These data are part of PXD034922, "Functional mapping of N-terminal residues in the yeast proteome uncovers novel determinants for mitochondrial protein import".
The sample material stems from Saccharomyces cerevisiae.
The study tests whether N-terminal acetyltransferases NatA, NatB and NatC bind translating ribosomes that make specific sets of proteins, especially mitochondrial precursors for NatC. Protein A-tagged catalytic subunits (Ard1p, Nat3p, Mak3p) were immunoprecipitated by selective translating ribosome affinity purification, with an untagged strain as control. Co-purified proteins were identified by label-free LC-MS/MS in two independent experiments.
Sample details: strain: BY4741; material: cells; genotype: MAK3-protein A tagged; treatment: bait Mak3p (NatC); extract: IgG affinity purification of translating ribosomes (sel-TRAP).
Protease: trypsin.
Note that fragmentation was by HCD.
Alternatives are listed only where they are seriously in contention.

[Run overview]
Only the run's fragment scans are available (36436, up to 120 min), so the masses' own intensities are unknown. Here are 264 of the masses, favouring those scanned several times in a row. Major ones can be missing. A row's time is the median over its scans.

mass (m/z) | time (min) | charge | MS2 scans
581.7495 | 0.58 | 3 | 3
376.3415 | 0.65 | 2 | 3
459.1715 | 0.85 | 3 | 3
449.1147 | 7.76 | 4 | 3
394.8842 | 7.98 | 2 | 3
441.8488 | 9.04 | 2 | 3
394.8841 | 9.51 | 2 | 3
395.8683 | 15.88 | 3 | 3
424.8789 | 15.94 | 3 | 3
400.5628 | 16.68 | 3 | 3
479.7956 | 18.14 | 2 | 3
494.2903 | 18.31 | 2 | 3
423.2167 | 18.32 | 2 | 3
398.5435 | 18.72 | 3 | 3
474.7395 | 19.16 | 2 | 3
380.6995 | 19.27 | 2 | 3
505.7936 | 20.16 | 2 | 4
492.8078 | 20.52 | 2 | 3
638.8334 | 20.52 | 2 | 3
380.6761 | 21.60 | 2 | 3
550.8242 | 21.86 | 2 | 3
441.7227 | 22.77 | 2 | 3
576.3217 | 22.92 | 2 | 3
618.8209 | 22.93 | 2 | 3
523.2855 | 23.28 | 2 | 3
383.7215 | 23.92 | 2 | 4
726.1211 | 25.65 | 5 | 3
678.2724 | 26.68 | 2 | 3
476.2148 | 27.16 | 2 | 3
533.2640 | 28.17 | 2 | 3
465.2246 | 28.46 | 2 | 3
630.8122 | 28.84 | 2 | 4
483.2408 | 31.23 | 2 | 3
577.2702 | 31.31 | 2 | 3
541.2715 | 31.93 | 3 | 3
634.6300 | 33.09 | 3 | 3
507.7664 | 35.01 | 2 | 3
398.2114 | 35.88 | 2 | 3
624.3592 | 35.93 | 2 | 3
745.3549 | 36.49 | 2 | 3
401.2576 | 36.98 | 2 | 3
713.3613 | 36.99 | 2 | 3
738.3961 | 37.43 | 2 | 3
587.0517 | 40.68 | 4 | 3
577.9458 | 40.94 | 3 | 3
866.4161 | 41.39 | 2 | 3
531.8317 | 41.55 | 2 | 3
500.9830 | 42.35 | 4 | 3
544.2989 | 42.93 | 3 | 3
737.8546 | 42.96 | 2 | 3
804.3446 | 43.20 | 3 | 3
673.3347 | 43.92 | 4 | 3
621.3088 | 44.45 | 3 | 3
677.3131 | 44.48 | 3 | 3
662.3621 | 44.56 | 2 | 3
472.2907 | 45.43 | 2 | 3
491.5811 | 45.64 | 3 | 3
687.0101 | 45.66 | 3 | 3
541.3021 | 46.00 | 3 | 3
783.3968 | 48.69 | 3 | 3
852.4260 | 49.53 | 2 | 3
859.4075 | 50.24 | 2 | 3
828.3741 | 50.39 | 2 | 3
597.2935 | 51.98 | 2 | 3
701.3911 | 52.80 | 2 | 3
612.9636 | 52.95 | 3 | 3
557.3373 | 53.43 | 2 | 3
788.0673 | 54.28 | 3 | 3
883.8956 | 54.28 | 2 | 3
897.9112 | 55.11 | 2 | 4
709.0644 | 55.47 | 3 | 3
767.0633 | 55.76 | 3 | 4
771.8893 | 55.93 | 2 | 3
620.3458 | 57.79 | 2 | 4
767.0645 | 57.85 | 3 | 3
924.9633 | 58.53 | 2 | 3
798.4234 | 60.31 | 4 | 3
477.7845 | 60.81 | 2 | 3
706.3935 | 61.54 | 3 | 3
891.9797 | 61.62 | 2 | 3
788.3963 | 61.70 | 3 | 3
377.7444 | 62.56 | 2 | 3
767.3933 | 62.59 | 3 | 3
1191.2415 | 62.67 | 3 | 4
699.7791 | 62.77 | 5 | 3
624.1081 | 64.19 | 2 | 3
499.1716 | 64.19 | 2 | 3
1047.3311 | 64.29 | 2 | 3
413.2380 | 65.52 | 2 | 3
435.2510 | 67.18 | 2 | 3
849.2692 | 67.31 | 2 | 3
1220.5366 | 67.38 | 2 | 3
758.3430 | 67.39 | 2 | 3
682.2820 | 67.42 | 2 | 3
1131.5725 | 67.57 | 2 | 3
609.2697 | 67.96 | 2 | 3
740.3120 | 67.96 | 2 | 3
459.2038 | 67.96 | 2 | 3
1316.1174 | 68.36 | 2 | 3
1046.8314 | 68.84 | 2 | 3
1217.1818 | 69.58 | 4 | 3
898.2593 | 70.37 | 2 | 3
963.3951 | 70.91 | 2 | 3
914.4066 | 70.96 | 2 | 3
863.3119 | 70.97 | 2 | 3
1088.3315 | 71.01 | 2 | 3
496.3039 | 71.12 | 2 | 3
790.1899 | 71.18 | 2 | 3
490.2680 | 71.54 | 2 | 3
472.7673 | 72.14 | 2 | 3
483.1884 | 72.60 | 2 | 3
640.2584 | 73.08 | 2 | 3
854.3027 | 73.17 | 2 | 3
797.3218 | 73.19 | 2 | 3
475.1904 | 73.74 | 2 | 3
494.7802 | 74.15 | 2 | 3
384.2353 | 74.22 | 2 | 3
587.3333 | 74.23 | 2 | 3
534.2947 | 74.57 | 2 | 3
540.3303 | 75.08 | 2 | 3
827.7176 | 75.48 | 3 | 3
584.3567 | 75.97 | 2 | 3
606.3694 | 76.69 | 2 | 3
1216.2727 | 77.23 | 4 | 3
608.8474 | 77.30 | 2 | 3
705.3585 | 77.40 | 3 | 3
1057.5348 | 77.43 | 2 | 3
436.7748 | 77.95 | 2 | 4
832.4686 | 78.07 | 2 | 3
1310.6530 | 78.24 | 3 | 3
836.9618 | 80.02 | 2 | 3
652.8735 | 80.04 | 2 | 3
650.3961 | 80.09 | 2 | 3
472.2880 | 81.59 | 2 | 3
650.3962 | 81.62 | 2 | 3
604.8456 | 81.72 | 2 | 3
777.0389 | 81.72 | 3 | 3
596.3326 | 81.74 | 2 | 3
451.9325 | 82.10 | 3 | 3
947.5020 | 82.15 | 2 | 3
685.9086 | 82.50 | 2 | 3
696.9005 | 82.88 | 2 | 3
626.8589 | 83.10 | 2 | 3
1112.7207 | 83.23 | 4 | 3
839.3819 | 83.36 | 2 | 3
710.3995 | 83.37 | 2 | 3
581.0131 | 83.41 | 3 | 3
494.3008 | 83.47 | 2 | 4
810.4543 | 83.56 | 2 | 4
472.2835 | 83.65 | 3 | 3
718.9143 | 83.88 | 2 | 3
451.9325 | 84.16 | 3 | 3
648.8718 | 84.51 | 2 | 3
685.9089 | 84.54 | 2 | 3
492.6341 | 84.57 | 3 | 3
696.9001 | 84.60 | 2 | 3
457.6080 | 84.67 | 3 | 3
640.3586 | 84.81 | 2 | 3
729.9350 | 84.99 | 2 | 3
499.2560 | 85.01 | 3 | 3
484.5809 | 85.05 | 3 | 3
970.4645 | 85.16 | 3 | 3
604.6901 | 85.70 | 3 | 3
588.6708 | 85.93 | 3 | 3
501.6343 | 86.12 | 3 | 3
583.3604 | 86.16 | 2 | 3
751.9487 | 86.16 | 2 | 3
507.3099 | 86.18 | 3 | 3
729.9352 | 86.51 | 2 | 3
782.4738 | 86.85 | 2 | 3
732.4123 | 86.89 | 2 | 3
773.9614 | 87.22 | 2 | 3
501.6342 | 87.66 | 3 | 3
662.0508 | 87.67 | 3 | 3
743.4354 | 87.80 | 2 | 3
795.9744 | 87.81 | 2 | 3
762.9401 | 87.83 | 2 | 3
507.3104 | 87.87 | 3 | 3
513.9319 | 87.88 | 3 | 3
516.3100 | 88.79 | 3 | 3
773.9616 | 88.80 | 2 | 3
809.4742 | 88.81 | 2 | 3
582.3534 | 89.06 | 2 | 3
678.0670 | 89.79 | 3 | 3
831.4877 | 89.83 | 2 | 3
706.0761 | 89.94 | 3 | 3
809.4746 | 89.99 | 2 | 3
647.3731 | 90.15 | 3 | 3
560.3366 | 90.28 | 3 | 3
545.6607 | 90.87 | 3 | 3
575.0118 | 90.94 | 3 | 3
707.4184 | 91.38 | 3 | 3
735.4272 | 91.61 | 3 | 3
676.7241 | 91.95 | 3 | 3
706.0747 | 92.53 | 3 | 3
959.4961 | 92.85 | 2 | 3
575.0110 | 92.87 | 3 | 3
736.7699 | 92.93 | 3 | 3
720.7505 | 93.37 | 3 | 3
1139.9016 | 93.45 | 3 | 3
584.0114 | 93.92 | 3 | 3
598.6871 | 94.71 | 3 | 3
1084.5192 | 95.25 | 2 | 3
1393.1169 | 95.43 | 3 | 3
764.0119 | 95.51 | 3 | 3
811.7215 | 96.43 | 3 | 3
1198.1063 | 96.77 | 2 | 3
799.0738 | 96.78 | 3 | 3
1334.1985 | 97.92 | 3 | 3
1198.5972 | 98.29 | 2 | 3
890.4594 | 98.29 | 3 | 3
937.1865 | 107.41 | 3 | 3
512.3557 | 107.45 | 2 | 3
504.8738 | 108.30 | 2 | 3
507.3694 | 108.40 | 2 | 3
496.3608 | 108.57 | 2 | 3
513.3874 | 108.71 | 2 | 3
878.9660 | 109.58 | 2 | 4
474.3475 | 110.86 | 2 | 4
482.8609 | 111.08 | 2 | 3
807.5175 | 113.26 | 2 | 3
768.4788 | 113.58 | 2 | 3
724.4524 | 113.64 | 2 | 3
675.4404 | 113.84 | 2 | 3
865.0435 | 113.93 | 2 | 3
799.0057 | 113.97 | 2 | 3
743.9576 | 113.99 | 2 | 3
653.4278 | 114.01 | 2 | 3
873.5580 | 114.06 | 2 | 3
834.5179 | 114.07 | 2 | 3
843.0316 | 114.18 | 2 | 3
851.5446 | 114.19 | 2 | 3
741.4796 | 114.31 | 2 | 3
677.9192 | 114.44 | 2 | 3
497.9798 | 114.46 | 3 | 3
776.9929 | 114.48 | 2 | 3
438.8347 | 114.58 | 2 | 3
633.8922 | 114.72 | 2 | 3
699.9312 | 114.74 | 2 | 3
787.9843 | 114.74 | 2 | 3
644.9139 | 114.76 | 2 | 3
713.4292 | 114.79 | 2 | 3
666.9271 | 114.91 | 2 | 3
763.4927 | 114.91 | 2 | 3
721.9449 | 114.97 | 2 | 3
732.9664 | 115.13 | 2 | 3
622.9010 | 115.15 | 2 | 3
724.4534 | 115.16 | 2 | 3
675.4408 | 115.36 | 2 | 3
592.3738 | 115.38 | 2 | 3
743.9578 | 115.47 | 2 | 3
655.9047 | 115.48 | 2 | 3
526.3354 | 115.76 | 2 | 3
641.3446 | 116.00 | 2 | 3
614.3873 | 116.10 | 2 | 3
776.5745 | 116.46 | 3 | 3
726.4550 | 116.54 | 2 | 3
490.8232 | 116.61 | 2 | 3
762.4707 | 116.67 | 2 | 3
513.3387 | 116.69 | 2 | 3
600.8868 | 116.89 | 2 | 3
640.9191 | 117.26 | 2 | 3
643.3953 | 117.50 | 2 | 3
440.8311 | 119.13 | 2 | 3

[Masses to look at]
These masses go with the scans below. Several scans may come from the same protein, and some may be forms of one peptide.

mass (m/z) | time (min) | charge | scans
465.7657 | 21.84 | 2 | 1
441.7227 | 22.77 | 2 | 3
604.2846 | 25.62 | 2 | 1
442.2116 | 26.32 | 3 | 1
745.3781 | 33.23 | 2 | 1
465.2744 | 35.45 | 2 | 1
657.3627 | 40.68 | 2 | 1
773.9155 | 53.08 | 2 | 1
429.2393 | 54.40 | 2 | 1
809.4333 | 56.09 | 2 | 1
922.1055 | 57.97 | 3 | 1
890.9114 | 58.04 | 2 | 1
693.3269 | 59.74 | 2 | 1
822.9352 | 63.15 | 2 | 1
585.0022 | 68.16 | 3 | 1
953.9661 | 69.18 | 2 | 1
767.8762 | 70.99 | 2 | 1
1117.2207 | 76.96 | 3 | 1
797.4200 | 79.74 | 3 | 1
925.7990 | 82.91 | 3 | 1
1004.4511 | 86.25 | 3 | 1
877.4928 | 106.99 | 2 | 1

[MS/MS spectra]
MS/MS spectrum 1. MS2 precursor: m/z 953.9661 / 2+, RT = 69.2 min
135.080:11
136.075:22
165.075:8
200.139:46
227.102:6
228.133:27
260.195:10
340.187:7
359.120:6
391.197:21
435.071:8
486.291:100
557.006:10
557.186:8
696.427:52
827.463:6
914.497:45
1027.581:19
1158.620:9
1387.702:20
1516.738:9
Fragment assignments:
- y(2)+ +IK, 260.20
- y(4)+ +PE, 486.29
- y(6)+ +PI, 696.43
- y(7)+ +M, 827.46
- y(8)+ +S, 914.50
- y(9)+ +I, 1027.58
- y(10)+ +M, 1158.62
- y(12)+ +ND, 1387.70
- y(13)+ +E, 1516.74
- b(2)+ +NL, 228.13
- b(3)+ +Y, 391.20
- a(2)+, 200.14
- internal-PE, 227.10
- internal-IPE, 340.19
- internal-END, 359.12
- imm Y, 136.08
First choice: NLYENDMISMPIPEIK
Est. probability: 0.99
Source protein: Putative ATP-dependent RNA helicase YLR419W (YLR419W, Q06698)

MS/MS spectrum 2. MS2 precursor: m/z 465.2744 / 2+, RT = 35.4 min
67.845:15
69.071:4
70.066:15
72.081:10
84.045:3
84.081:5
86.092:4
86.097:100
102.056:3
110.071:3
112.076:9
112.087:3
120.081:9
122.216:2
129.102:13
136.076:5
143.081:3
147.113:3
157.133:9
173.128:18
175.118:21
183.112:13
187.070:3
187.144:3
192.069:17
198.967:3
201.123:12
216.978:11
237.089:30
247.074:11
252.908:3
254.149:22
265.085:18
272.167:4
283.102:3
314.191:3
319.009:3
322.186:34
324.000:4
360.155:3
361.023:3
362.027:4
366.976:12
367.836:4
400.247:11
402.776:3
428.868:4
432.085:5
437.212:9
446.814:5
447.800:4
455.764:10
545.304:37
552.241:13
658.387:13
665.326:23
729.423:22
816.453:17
Fragment assignments:
- y(1)+ +R, 175.12
- y(5)+, 545.30
- y(6)+ +I, 658.39
- y(7)+ +A, 729.42
- y(8)+ +S, 816.45
- b(2)+ +IS, 201.12
- b(2)-H2O+, 183.11
- b(3)-H2O+, 254.15
- a(2)+, 173.13
- imm E-H2O, 84.05
- imm L/I, 86.10
- imm E, 102.06
- imm R-NH3, 112.09
First choice: ISAIGLAER
Est. probability: 0.99
Source protein: Putative ATP-dependent RNA helicase YLR419W (YLR419W, Q06698)

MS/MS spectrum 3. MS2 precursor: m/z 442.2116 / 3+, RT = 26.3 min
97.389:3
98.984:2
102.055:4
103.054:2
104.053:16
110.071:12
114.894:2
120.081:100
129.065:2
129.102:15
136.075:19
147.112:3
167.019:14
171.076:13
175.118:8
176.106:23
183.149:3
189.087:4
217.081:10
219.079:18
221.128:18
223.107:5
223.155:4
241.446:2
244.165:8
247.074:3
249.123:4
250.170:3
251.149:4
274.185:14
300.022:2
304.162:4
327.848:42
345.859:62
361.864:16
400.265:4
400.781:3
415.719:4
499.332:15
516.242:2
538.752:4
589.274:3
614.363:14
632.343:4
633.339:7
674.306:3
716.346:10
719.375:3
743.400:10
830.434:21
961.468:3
Fragment assignments:
- y(1)+ +K, 147.11
- y(2)+ +P, 244.17
- y(3)+ +R, 400.27
- y(4)+ +V, 499.33
- y(4)++, 250.17
- y(5)+ +D, 614.36
- y(6)+ +E, 743.40
- y(7)+ +S, 830.43
- y(7)++, 415.72
- y(8)+ +M, 961.47
- y(9)++ +D, 538.75
- y(10)++ +T, 589.27
- b(2)+ +FT, 249.12
- y(1)-H2O+, 129.10
- a(2)+, 221.13
- imm E, 102.06
- imm M, 104.05
- imm F, 120.08
First choice: FTDMSEDVRPK
Est. probability: 0.99
Source protein: RNA cytidine acetyltransferase (KRE33, P53914)

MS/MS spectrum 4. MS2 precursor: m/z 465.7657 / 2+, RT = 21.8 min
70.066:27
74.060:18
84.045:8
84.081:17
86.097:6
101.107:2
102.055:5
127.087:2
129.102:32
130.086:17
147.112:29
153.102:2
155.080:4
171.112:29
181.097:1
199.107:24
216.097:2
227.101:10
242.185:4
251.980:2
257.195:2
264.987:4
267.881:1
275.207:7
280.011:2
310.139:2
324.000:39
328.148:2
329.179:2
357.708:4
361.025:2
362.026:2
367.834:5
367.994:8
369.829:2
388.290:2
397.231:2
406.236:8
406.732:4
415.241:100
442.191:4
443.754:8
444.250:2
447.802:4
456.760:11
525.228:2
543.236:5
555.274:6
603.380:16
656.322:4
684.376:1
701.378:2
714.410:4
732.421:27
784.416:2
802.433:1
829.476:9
Fragment assignments:
- y(1)+ +K, 147.11
- y(2)+ +K, 275.21
- y(3)+ +L, 388.29
- y(5)+ +SQ, 603.38
- y(6)+ +E, 732.42
- y(7)+ +P, 829.48
- y(7)++, 415.24
- b(2)+ +TP, 199.11
- b(3)+ +E, 328.15
- b(5)+ +SQ, 543.24
- b(6)+ +L, 656.32
- b(7)+ +K, 784.42
- y(1)-H2O+, 129.10
- y(1)-NH3+, 130.09
- y(2)-H2O+, 257.20
- y(6)-H2O+, 714.41
- y(6)-H2O++, 357.71
- y(7)-H2O++, 406.24
- y(7)-NH3++, 406.73
- b(2)-H2O+, 181.10
- b(3)-H2O+, 310.14
- b(5)-H2O+, 525.23
- a(1)+, 74.06
- a(2)+, 171.11
- parent-H2O++, 456.76
- internal-SQ, 216.10
- internal-PE, 227.10
- internal-LK, 242.19
- internal-SQL, 329.18
- internal-PESQ, 442.19
- internal-PESQL, 555.27
- imm P, 70.07
- imm E-H2O, 84.05
- imm K-NH3, 84.08
- imm L/I, 86.10
- imm K, 101.11
- imm E, 102.06
First choice: TPESQLKK
Est. probability: 0.99
Source protein: Large ribosomal subunit protein uL30A (RPL7A, P05737) (or a close relative)

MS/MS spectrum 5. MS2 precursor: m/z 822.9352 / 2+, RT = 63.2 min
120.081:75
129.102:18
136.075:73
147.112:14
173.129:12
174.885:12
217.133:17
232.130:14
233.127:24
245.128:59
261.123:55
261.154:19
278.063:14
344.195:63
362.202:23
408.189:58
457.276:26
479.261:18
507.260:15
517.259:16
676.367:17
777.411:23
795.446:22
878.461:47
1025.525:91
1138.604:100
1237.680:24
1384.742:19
Fragment assignments:
- y(1)+ +K, 147.11
- y(2)+ +N, 261.15
- y(3)+ +T, 362.20
- y(6)+ +SQV, 676.37
- y(7)+ +T, 777.41
- y(8)+ +T, 878.46
- y(9)+ +F, 1025.53
- y(10)+ +L, 1138.60
- y(11)+ +V, 1237.68
- b(2)+ +YP, 261.12
- b(3)+ +F, 408.19
- b(4)+ +V, 507.26
- b(12)+, 1384.74
- y(1)-H2O+, 129.10
- y(3)-H2O+, 344.20
- a(2)+, 233.13
- a(4)+, 479.26
- internal-PF-CO, 217.13
- internal-PF, 245.13
- imm F, 120.08
- imm Y, 136.08
First choice: YPFVLFTTSQVTNK
Est. probability: 0.99
Source protein: Putative ATP-dependent RNA helicase YLR419W (YLR419W, Q06698)

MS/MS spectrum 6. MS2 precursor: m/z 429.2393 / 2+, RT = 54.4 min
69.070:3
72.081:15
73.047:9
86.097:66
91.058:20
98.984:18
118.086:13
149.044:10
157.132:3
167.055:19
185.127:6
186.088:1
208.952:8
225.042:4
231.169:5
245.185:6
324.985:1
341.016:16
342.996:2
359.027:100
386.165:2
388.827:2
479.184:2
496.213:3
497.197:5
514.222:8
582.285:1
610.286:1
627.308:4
Fragment assignments:
- y(1)+ +V, 118.09
- y(2)+ +I, 231.17
- b(2)+ +QG, 186.09
- b(5)+ +VND, 514.22
- b(6)+ +I, 627.31
- b(5)-H2O+, 496.21
- b(5)-NH3+, 497.20
- b(6)-NH3+, 610.29
- internal-GVND, 386.17
- imm V, 72.08
- imm L/I, 86.10
First choice: QGVNDIIV
Est. probability: 0.99
Source protein: N-terminal acetyltransferase A complex catalytic subunit ARD1 (ARD1, P07347)

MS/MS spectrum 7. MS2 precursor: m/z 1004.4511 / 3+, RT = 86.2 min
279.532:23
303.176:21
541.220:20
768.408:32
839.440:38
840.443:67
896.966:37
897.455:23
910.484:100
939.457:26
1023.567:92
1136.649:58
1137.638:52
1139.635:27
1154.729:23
Fragment assignments: none
First choice: no confident match

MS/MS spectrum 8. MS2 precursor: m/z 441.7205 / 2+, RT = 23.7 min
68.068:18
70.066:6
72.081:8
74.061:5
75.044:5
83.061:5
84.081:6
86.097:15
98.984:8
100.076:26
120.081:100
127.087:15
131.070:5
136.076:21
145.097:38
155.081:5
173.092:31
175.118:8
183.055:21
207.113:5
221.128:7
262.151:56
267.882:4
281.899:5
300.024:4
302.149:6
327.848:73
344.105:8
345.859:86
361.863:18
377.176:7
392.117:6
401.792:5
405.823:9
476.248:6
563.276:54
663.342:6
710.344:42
Fragment assignments:
- y(1)+ +R, 175.12
- y(2)+ +S, 262.15
- y(3)+ +D, 377.18
- y(4)+ +V, 476.25
- y(5)+ +S, 563.28
- y(6)+ +F, 710.34
- b(2)+ +AT, 173.09
- b(2)-H2O+, 155.08
- b(3)-H2O+, 302.15
- a(2)+, 145.10
- imm V, 72.08
- imm T, 74.06
- imm F, 120.08
First choice: ATFSVDSR
Est. probability: 0.99
Source protein: V-type proton ATPase catalytic subunit A (VMA1, P17255)

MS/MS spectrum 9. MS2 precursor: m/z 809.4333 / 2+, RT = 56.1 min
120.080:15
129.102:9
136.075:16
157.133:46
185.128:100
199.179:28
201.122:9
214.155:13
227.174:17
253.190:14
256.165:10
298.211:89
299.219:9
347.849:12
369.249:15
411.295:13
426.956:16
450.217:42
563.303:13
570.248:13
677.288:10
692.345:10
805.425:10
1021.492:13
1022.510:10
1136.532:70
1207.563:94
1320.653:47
Fragment assignments:
- y(4)+, 450.22
- y(5)+ +I, 563.30
- y(6)+ +E, 692.35
- y(7)+ +I, 805.43
- y(9)+ +SE, 1021.49
- y(10)+ +D, 1136.53
- y(11)+ +A, 1207.56
- y(12)+ +L, 1320.65
- b(2)+ +AL, 185.13
- b(3)+ +I, 298.21
- b(4)+ +L, 411.30
- y(1)-H2O+, 129.10
- a(2)+, 157.13
- internal-LI-CO, 199.18
- internal-IS, 201.12
- internal-LI, 227.17
First choice: ALILADSEIEISSEK
Est. probability: 0.99
Source protein: Large ribosomal subunit protein P1A (RPP1A, P05318)

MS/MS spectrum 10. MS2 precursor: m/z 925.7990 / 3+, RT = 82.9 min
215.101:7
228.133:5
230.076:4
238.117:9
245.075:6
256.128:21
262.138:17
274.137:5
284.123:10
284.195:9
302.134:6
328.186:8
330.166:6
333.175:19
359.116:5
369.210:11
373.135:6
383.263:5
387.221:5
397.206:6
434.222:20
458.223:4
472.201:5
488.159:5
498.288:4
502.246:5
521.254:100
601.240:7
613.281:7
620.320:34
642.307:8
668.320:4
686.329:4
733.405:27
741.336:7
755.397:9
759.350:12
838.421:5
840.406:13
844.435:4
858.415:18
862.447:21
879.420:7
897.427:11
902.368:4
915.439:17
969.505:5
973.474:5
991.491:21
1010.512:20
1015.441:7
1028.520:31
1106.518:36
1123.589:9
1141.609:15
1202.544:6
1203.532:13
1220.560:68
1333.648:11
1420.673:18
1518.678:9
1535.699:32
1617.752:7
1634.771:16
Fragment assignments:
- y(2)+ +DK, 262.14
- y(3)+ +A, 333.18
- y(4)+ +T, 434.22
- y(5)+ +S, 521.25
- y(6)+ +V, 620.32
- y(7)+ +L, 733.41
- y(8)+ +E, 862.45
- y(9)+ +E, 991.49
- y(10)+ +D, 1106.52
- y(11)+ +N, 1220.56
- y(12)+ +L, 1333.65
- y(13)+ +S, 1420.67
- y(14)+ +D, 1535.70
- y(15)+ +V, 1634.77
- b(3)+ +ATT, 274.14
- b(4)+ +I, 387.22
- b(5)+ +D, 502.25
- b(7)+ +EQ, 759.35
- b(8)+ +V, 858.42
- b(9)+ +G, 915.44
- b(10)+ +L, 1028.52
- b(11)+ +I, 1141.61
- y(8)-H2O+, 844.44
- y(9)-H2O+, 973.47
- y(11)-H2O+, 1202.54
- y(11)-NH3+, 1203.53
- y(14)-NH3+, 1518.68
- y(15)-NH3+, 1617.75
- b(3)-H2O+, 256.13
- b(4)-H2O+, 369.21
- b(6)-H2O+, 613.28
- b(7)-H2O+, 741.34
- b(8)-H2O+, 840.41
- b(9)-H2O+, 897.43
- b(10)-H2O+, 1010.51
- b(11)-H2O+, 1123.59
- internal-VD, 215.10
- internal-QV, 228.13
- internal-ND, 230.08
- internal-DE, 245.08
- internal-VDS-H2O, 284.12
- internal-GLI, 284.20
- internal-VDS, 302.13
- internal-IVD, 328.19
- internal-TID, 330.17
- internal-NDE, 359.12
- internal-DEQ, 373.14
- internal-VGLI, 383.26
- internal-DEQV, 472.20
- internal-NDEE, 488.16
First choice: ATTIDEQVGLIVDSLNDEELVSTADK
Est. probability: 0.99
Source protein: Zuotin (ZUO1, P32527)

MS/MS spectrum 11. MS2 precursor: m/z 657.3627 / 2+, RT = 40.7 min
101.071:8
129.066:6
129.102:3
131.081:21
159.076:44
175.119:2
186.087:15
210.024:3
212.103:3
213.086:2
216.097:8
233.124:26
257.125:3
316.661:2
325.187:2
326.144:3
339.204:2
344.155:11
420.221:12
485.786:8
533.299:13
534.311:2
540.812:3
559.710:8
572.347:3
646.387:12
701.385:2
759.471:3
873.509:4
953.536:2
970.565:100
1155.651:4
Fragment assignments:
- y(1)+ +R, 175.12
- y(8)+, 970.57
- y(8)++, 485.79
- b(3)+ +QNT, 344.16
- y(8)-NH3+, 953.54
- b(3)-H2O+, 326.14
- a(1)+, 101.07
First choice: QNTEEAKKLPR
Est. probability: 0.60
Also possible: other 0.40
Source protein: Lipoyl synthase, mitochondrial (LIP5, P32875), if the peptide is right

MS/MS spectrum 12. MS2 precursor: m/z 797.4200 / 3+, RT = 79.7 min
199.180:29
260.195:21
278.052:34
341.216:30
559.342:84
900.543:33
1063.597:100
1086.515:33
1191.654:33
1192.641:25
Fragment assignments:
- y(2)+ +IK, 260.20
- y(5)+ +GLE, 559.34
- y(9)+, 1063.60
- y(10)+ +Q, 1191.65
- b(3)+ +IIN, 341.22
- a(2)+, 199.18
First choice: IINLGESDDEIQYDILGLEIK
Est. probability: 0.80
Also possible: IINLGESDNEIQYDILGLEIK as its M+1 isotope 0.05
Different peptides fit this precursor.
Source protein: Transposon Ty1-OR Gag-Pol polyprotein (TY1B-OR, Q92393) (or a close relative), if the peptide is right

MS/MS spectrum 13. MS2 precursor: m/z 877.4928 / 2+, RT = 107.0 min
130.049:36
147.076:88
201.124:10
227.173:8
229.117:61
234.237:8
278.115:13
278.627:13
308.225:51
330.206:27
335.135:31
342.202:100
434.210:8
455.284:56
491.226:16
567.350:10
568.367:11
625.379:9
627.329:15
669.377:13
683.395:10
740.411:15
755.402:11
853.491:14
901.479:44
Fragment assignments:
- y(1)+ +Q, 147.08
- y(2)+ +M, 278.12
- y(3)+ +G, 335.14
- y(4)+ +V, 434.21
- y(5)+ +G, 491.23
- y(9)+, 901.48
- b(2)+ +DL, 229.12
- b(3)+ +L, 342.20
- b(4)+ +L, 455.28
- b(5)+ +L, 568.37
- b(6)+ +D, 683.40
- b(8)+ +VA, 853.49
- y(1)-NH3+, 130.05
- a(2)+, 201.12
- internal-LL, 227.17
- internal-PLSLGV, 567.35
First choice: DLLLLDVAPLSLGVGMQ
Est. probability: 0.99
Source protein: Ribosome-associated molecular chaperone SSB2 (SSB2, P40150) (or a close relative)

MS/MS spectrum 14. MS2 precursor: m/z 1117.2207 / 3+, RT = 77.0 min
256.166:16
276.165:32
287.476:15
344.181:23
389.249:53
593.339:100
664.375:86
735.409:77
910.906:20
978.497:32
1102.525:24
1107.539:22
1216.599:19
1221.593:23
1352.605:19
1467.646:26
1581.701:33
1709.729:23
Fragment assignments:
- y(2)+ +TR, 276.17
- y(3)+ +L, 389.25
- y(5)+ +GF, 593.34
- y(6)+ +A, 664.38
- y(7)+ +A, 735.41
- y(9)+ +NE, 978.50
- y(10)+ +E, 1107.54
- y(11)+ +N, 1221.59
- y(12)+ +M, 1352.61
- y(13)+ +D, 1467.65
- y(14)+ +N, 1581.70
- y(15)+ +Q, 1709.73
- b(3)+ +LTE, 344.18
- b(11)+, 1102.53
- y(16)-NH3++, 910.91
First choice: LTEIGVSSDEALLALQQNDMNENEAAGFLTR
Est. probability: 0.90
Source protein: Putative ATP-dependent RNA helicase YLR419W (YLR419W, Q06698)

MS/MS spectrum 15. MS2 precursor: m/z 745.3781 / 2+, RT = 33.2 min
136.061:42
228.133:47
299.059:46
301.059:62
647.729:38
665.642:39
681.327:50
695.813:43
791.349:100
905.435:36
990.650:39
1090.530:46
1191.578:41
Fragment assignments:
- y(7)+, 791.35
- y(10)+ +SVI, 1090.53
- y(11)+ +T, 1191.58
- b(2)+ +LN, 228.13
First choice: LNATSVINEEGQSK
Est. probability: 0.90
Source protein: Target of rapamycin complex 1 subunit TCO89 (TCO89, Q08921)

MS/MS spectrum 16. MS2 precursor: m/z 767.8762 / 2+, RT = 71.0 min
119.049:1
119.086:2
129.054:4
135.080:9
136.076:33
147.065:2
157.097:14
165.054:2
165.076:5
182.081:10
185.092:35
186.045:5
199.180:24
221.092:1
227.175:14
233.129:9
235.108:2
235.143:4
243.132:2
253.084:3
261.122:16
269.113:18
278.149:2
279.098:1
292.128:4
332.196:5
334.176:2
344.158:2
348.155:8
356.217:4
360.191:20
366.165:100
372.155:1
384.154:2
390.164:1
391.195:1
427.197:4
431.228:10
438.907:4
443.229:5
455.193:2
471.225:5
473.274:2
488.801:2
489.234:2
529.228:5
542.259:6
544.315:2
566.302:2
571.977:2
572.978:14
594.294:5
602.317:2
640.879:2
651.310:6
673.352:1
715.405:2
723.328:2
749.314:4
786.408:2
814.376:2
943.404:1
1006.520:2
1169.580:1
Fragment assignments:
- y(1)+ +Y, 182.08
- y(2)+ +S, 269.11
- y(3)+ +P, 366.17
- y(4)+ +Y, 529.23
- y(6)+ +YG, 749.31
- b(2)+ +LI, 227.18
- b(3)+ +E, 356.22
- b(6)+ +PYV, 715.41
- b(9)+ +AYG, 1006.52
- b(10)+ +Y, 1169.58
- y(3)-H2O+, 348.16
- a(2)+, 199.18
- internal-PS-CO, 157.10
- internal-PS, 185.09
- internal-YG, 221.09
- internal-PY-CO, 233.13
- internal-AY, 235.11
- internal-IE, 243.13
- internal-PY, 261.12
- internal-AYG, 292.13
- internal-YVA, 334.18
- internal-PYV, 360.19
- internal-EPY-H2O, 372.16
- internal-YGY, 384.15
- internal-EPY, 390.16
- internal-VAYG, 391.20
- internal-PYVA, 431.23
- internal-AYGY, 455.19
- internal-EPYV, 489.23
- internal-PYVAY, 594.29
- internal-PYVAYG, 651.31
- imm Y, 136.08
First choice: LIEPYVAYGYPSY
Est. probability: 0.99
Source protein: Large ribosomal subunit protein uL30A (RPL7A, P05737) (or a close relative)

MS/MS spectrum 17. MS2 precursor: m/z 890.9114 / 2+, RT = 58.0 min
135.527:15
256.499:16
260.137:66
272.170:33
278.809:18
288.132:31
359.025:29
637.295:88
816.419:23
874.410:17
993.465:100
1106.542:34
Fragment assignments:
- y(5)+, 637.30
- y(9)+, 993.47
- y(10)+ +I, 1106.54
- b(2)+ +TW, 288.13
- y(8)-H2O+, 874.41
- a(2)+, 260.14
First choice: TWDSNAITPGTPFMDK
Est. probability: 0.90
Source protein: 5'-3' exoribonuclease 2 (RAT1, Q02792)

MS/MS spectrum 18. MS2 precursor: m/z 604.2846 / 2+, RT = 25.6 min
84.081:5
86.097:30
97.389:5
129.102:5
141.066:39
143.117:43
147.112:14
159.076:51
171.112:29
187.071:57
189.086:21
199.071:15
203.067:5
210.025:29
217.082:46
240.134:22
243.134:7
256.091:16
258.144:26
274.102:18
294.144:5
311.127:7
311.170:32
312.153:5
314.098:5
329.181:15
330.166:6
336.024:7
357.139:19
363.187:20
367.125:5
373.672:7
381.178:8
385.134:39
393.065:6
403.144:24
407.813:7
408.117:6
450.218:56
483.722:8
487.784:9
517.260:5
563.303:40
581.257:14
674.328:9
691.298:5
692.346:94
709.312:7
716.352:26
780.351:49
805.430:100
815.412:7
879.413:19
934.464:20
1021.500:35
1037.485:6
Compared with scan 9, the neutral mass is about 410.30 Da lighter. Recurring here: scan 9's y(4)+, y(5)+, y(6)+, y(7)+ and y(9)+.
Fragment assignments:
- y(1)+ +K, 147.11
- y(3)+ +SE, 363.19
- y(4)+ +S, 450.22
- y(5)+ +I, 563.30
- y(6)+ +E, 692.35
- y(7)+ +I, 805.43
- y(8)+ +E, 934.46
- y(9)+ +S, 1021.50
- b(2)+ +AD, 187.07
- b(3)+ +S, 274.10
- b(4)+ +E, 403.14
- y(1)-H2O+, 129.10
- y(2)-H2O+, 258.14
- y(6)-H2O+, 674.33
- b(3)-H2O+, 256.09
- b(4)-H2O+, 385.13
- a(2)+, 159.08
- internal-SE-CO, 189.09
- internal-SE-H2O, 199.07
- internal-DS, 203.07
- internal-SE, 217.08
- internal-EI, 243.13
- internal-SEI-H2O, 312.15
- internal-SEI, 330.17
- imm K-NH3, 84.08
- imm L/I, 86.10
First choice: ADSEIEISSEK
Est. probability: 0.90
Source protein: Large ribosomal subunit protein P1A (RPP1A, P05318)

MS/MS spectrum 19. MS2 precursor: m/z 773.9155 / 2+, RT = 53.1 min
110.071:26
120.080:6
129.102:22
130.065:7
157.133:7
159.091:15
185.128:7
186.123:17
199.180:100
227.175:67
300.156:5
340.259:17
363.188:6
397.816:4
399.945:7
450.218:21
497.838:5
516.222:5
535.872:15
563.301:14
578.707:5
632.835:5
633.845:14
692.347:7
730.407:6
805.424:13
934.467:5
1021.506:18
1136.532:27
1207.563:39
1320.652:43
Relative to scan 9, the neutral mass is about 71.04 Da lighter. Recurring here: scan 9's y(4)+, y(5)+, y(6)+, y(7)+, y(9)+, y(10)+, y(11)+ and y(12)+. Moved by the same mass: that scan's b(3)+ to 227.18 (b(2)+ here), b(4)+ to 340.26 (b(3)+ here).
Fragment assignments:
- y(3)+ +SEK, 363.19
- y(4)+ +S, 450.22
- y(5)+ +I, 563.30
- y(6)+ +E, 692.35
- y(7)+ +I, 805.42
- y(8)+ +E, 934.47
- y(9)+ +S, 1021.51
- y(10)+ +D, 1136.53
- y(11)+ +A, 1207.56
- y(12)+ +L, 1320.65
- b(2)+ +LI, 227.18
- b(3)+ +L, 340.26
- y(1)-H2O+, 129.10
- a(2)+, 199.18
- internal-LA-CO, 157.13
- internal-LA, 185.13
- internal-LAD, 300.16
First choice: LILADSEIEISSEK
Est. probability: 0.99
Source protein: Large ribosomal subunit protein P1A (RPP1A, P05318)

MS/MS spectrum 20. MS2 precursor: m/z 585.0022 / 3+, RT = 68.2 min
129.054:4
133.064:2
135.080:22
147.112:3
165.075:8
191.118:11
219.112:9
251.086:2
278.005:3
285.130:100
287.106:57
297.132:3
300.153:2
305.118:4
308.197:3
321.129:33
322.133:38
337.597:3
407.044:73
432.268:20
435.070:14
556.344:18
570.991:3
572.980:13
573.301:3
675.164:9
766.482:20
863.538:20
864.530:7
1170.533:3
Fragment assignments:
- y(1)+ +K, 147.11
- y(5)+, 556.34
- y(7)+ +PL, 766.48
- y(8)+ +P, 863.54
- y(8)++, 432.27
- b(2)+ +AF, 219.11
- b(6)-H2O+, 573.30
- a(2)+, 191.12
- internal-ALD, 300.15
- internal-PPL, 308.20
First choice: AFLSTALDAPPLPALQK
Est. probability: 0.90
Source protein: Putative ATP-dependent RNA helicase YLR419W (YLR419W, Q06698)

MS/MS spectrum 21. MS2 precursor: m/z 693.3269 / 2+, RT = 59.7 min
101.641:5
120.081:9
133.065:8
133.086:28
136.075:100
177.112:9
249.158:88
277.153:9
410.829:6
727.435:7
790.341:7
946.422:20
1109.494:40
Fragment assignments:
- y(6)+, 790.34
- y(8)+ +GV, 946.42
- y(9)+ +Y, 1109.49
- b(2)+ +YI, 277.15
- a(2)+, 249.16
- imm F, 120.08
- imm Y, 136.08
First choice: YIYGVDSYFMK
Est. probability: 0.90
Source protein: Altered inheritance of mitochondria protein 24, mitochondrial (AIM24, P47127)

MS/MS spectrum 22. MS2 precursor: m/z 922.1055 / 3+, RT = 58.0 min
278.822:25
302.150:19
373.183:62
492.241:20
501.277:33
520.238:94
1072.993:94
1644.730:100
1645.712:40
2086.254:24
Fragment assignments:
- y(14)+, 1644.73
- y(19)++, 1072.99
- b(5)+, 520.24
- internal-PGF, 302.15
First choice: AVSDFVPGFAKPSYDSNYTMNEPVK as its M+1 isotope
Est. probability: 0.60
Also possible: other 0.40
Source protein: Serine/threonine protein kinase KIN1 (KIN1, P13185), if the peptide is right

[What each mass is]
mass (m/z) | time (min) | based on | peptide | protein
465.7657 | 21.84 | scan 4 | TPESQLKK | RPL7A (or a close relative)
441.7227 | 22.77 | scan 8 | ATFSVDSR | VMA1
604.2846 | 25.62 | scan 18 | ADSEIEISSEK | RPP1A
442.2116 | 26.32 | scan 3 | FTDMSEDVRPK | KRE33
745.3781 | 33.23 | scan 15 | LNATSVINEEGQSK | TCO89
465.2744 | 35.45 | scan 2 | ISAIGLAER | YLR419W
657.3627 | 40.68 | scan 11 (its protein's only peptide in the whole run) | QNTEEAKKLPR (uncertain) | LIP5, if the peptide is right (rests on one peptide)
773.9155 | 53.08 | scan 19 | LILADSEIEISSEK | RPP1A
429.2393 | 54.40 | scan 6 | QGVNDIIV | ARD1
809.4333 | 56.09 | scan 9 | ALILADSEIEISSEK | RPP1A
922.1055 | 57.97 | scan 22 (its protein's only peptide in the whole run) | AVSDFVPGFAKPSYDSNYTMNEPVK as its M+1 isotope (uncertain) | KIN1, if the peptide is right (rests on one peptide)
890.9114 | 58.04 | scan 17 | TWDSNAITPGTPFMDK | RAT1
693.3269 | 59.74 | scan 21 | YIYGVDSYFMK | AIM24
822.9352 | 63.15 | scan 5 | YPFVLFTTSQVTNK | YLR419W
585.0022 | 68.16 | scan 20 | AFLSTALDAPPLPALQK | YLR419W
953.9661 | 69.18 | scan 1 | NLYENDMISMPIPEIK | YLR419W
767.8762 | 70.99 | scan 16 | LIEPYVAYGYPSY | RPL7A (or a close relative)
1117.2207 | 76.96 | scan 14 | LTEIGVSSDEALLALQQNDMNENEAAGFLTR | YLR419W
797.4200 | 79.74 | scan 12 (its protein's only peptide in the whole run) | IINLGESDDEIQYDILGLEIK (uncertain) | TY1B-OR (or a close relative), if the peptide is right (rests on one peptide)
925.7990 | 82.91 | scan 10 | ATTIDEQVGLIVDSLNDEELVSTADK | ZUO1
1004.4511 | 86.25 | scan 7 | unlabelled | -
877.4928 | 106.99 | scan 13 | DLLLLDVAPLSLGVGMQ | SSB2 (or a close relative)

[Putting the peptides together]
- Scans 1, 2, 5, 14 and 20: 5 peptides of Putative ATP-dependent RNA helicase YLR419W (YLR419W, Q06698). These scans cover residues 375-405, 665-673, 990-1005, 1026-1042 and 1324-1337 of its 1435 residues.
- Scans 4 and 16: 2 peptides of Large ribosomal subunit protein uL30A (RPL7A, P05737). These scans cover residues 8-15 and 129-141 of its 244 residues. Each could also come from a close relative.
- Scans 9, 18 and 19: 3 peptides of Large ribosomal subunit protein P1A (RPP1A, P05318). These scans cover residues 11-25 of its 106 residues.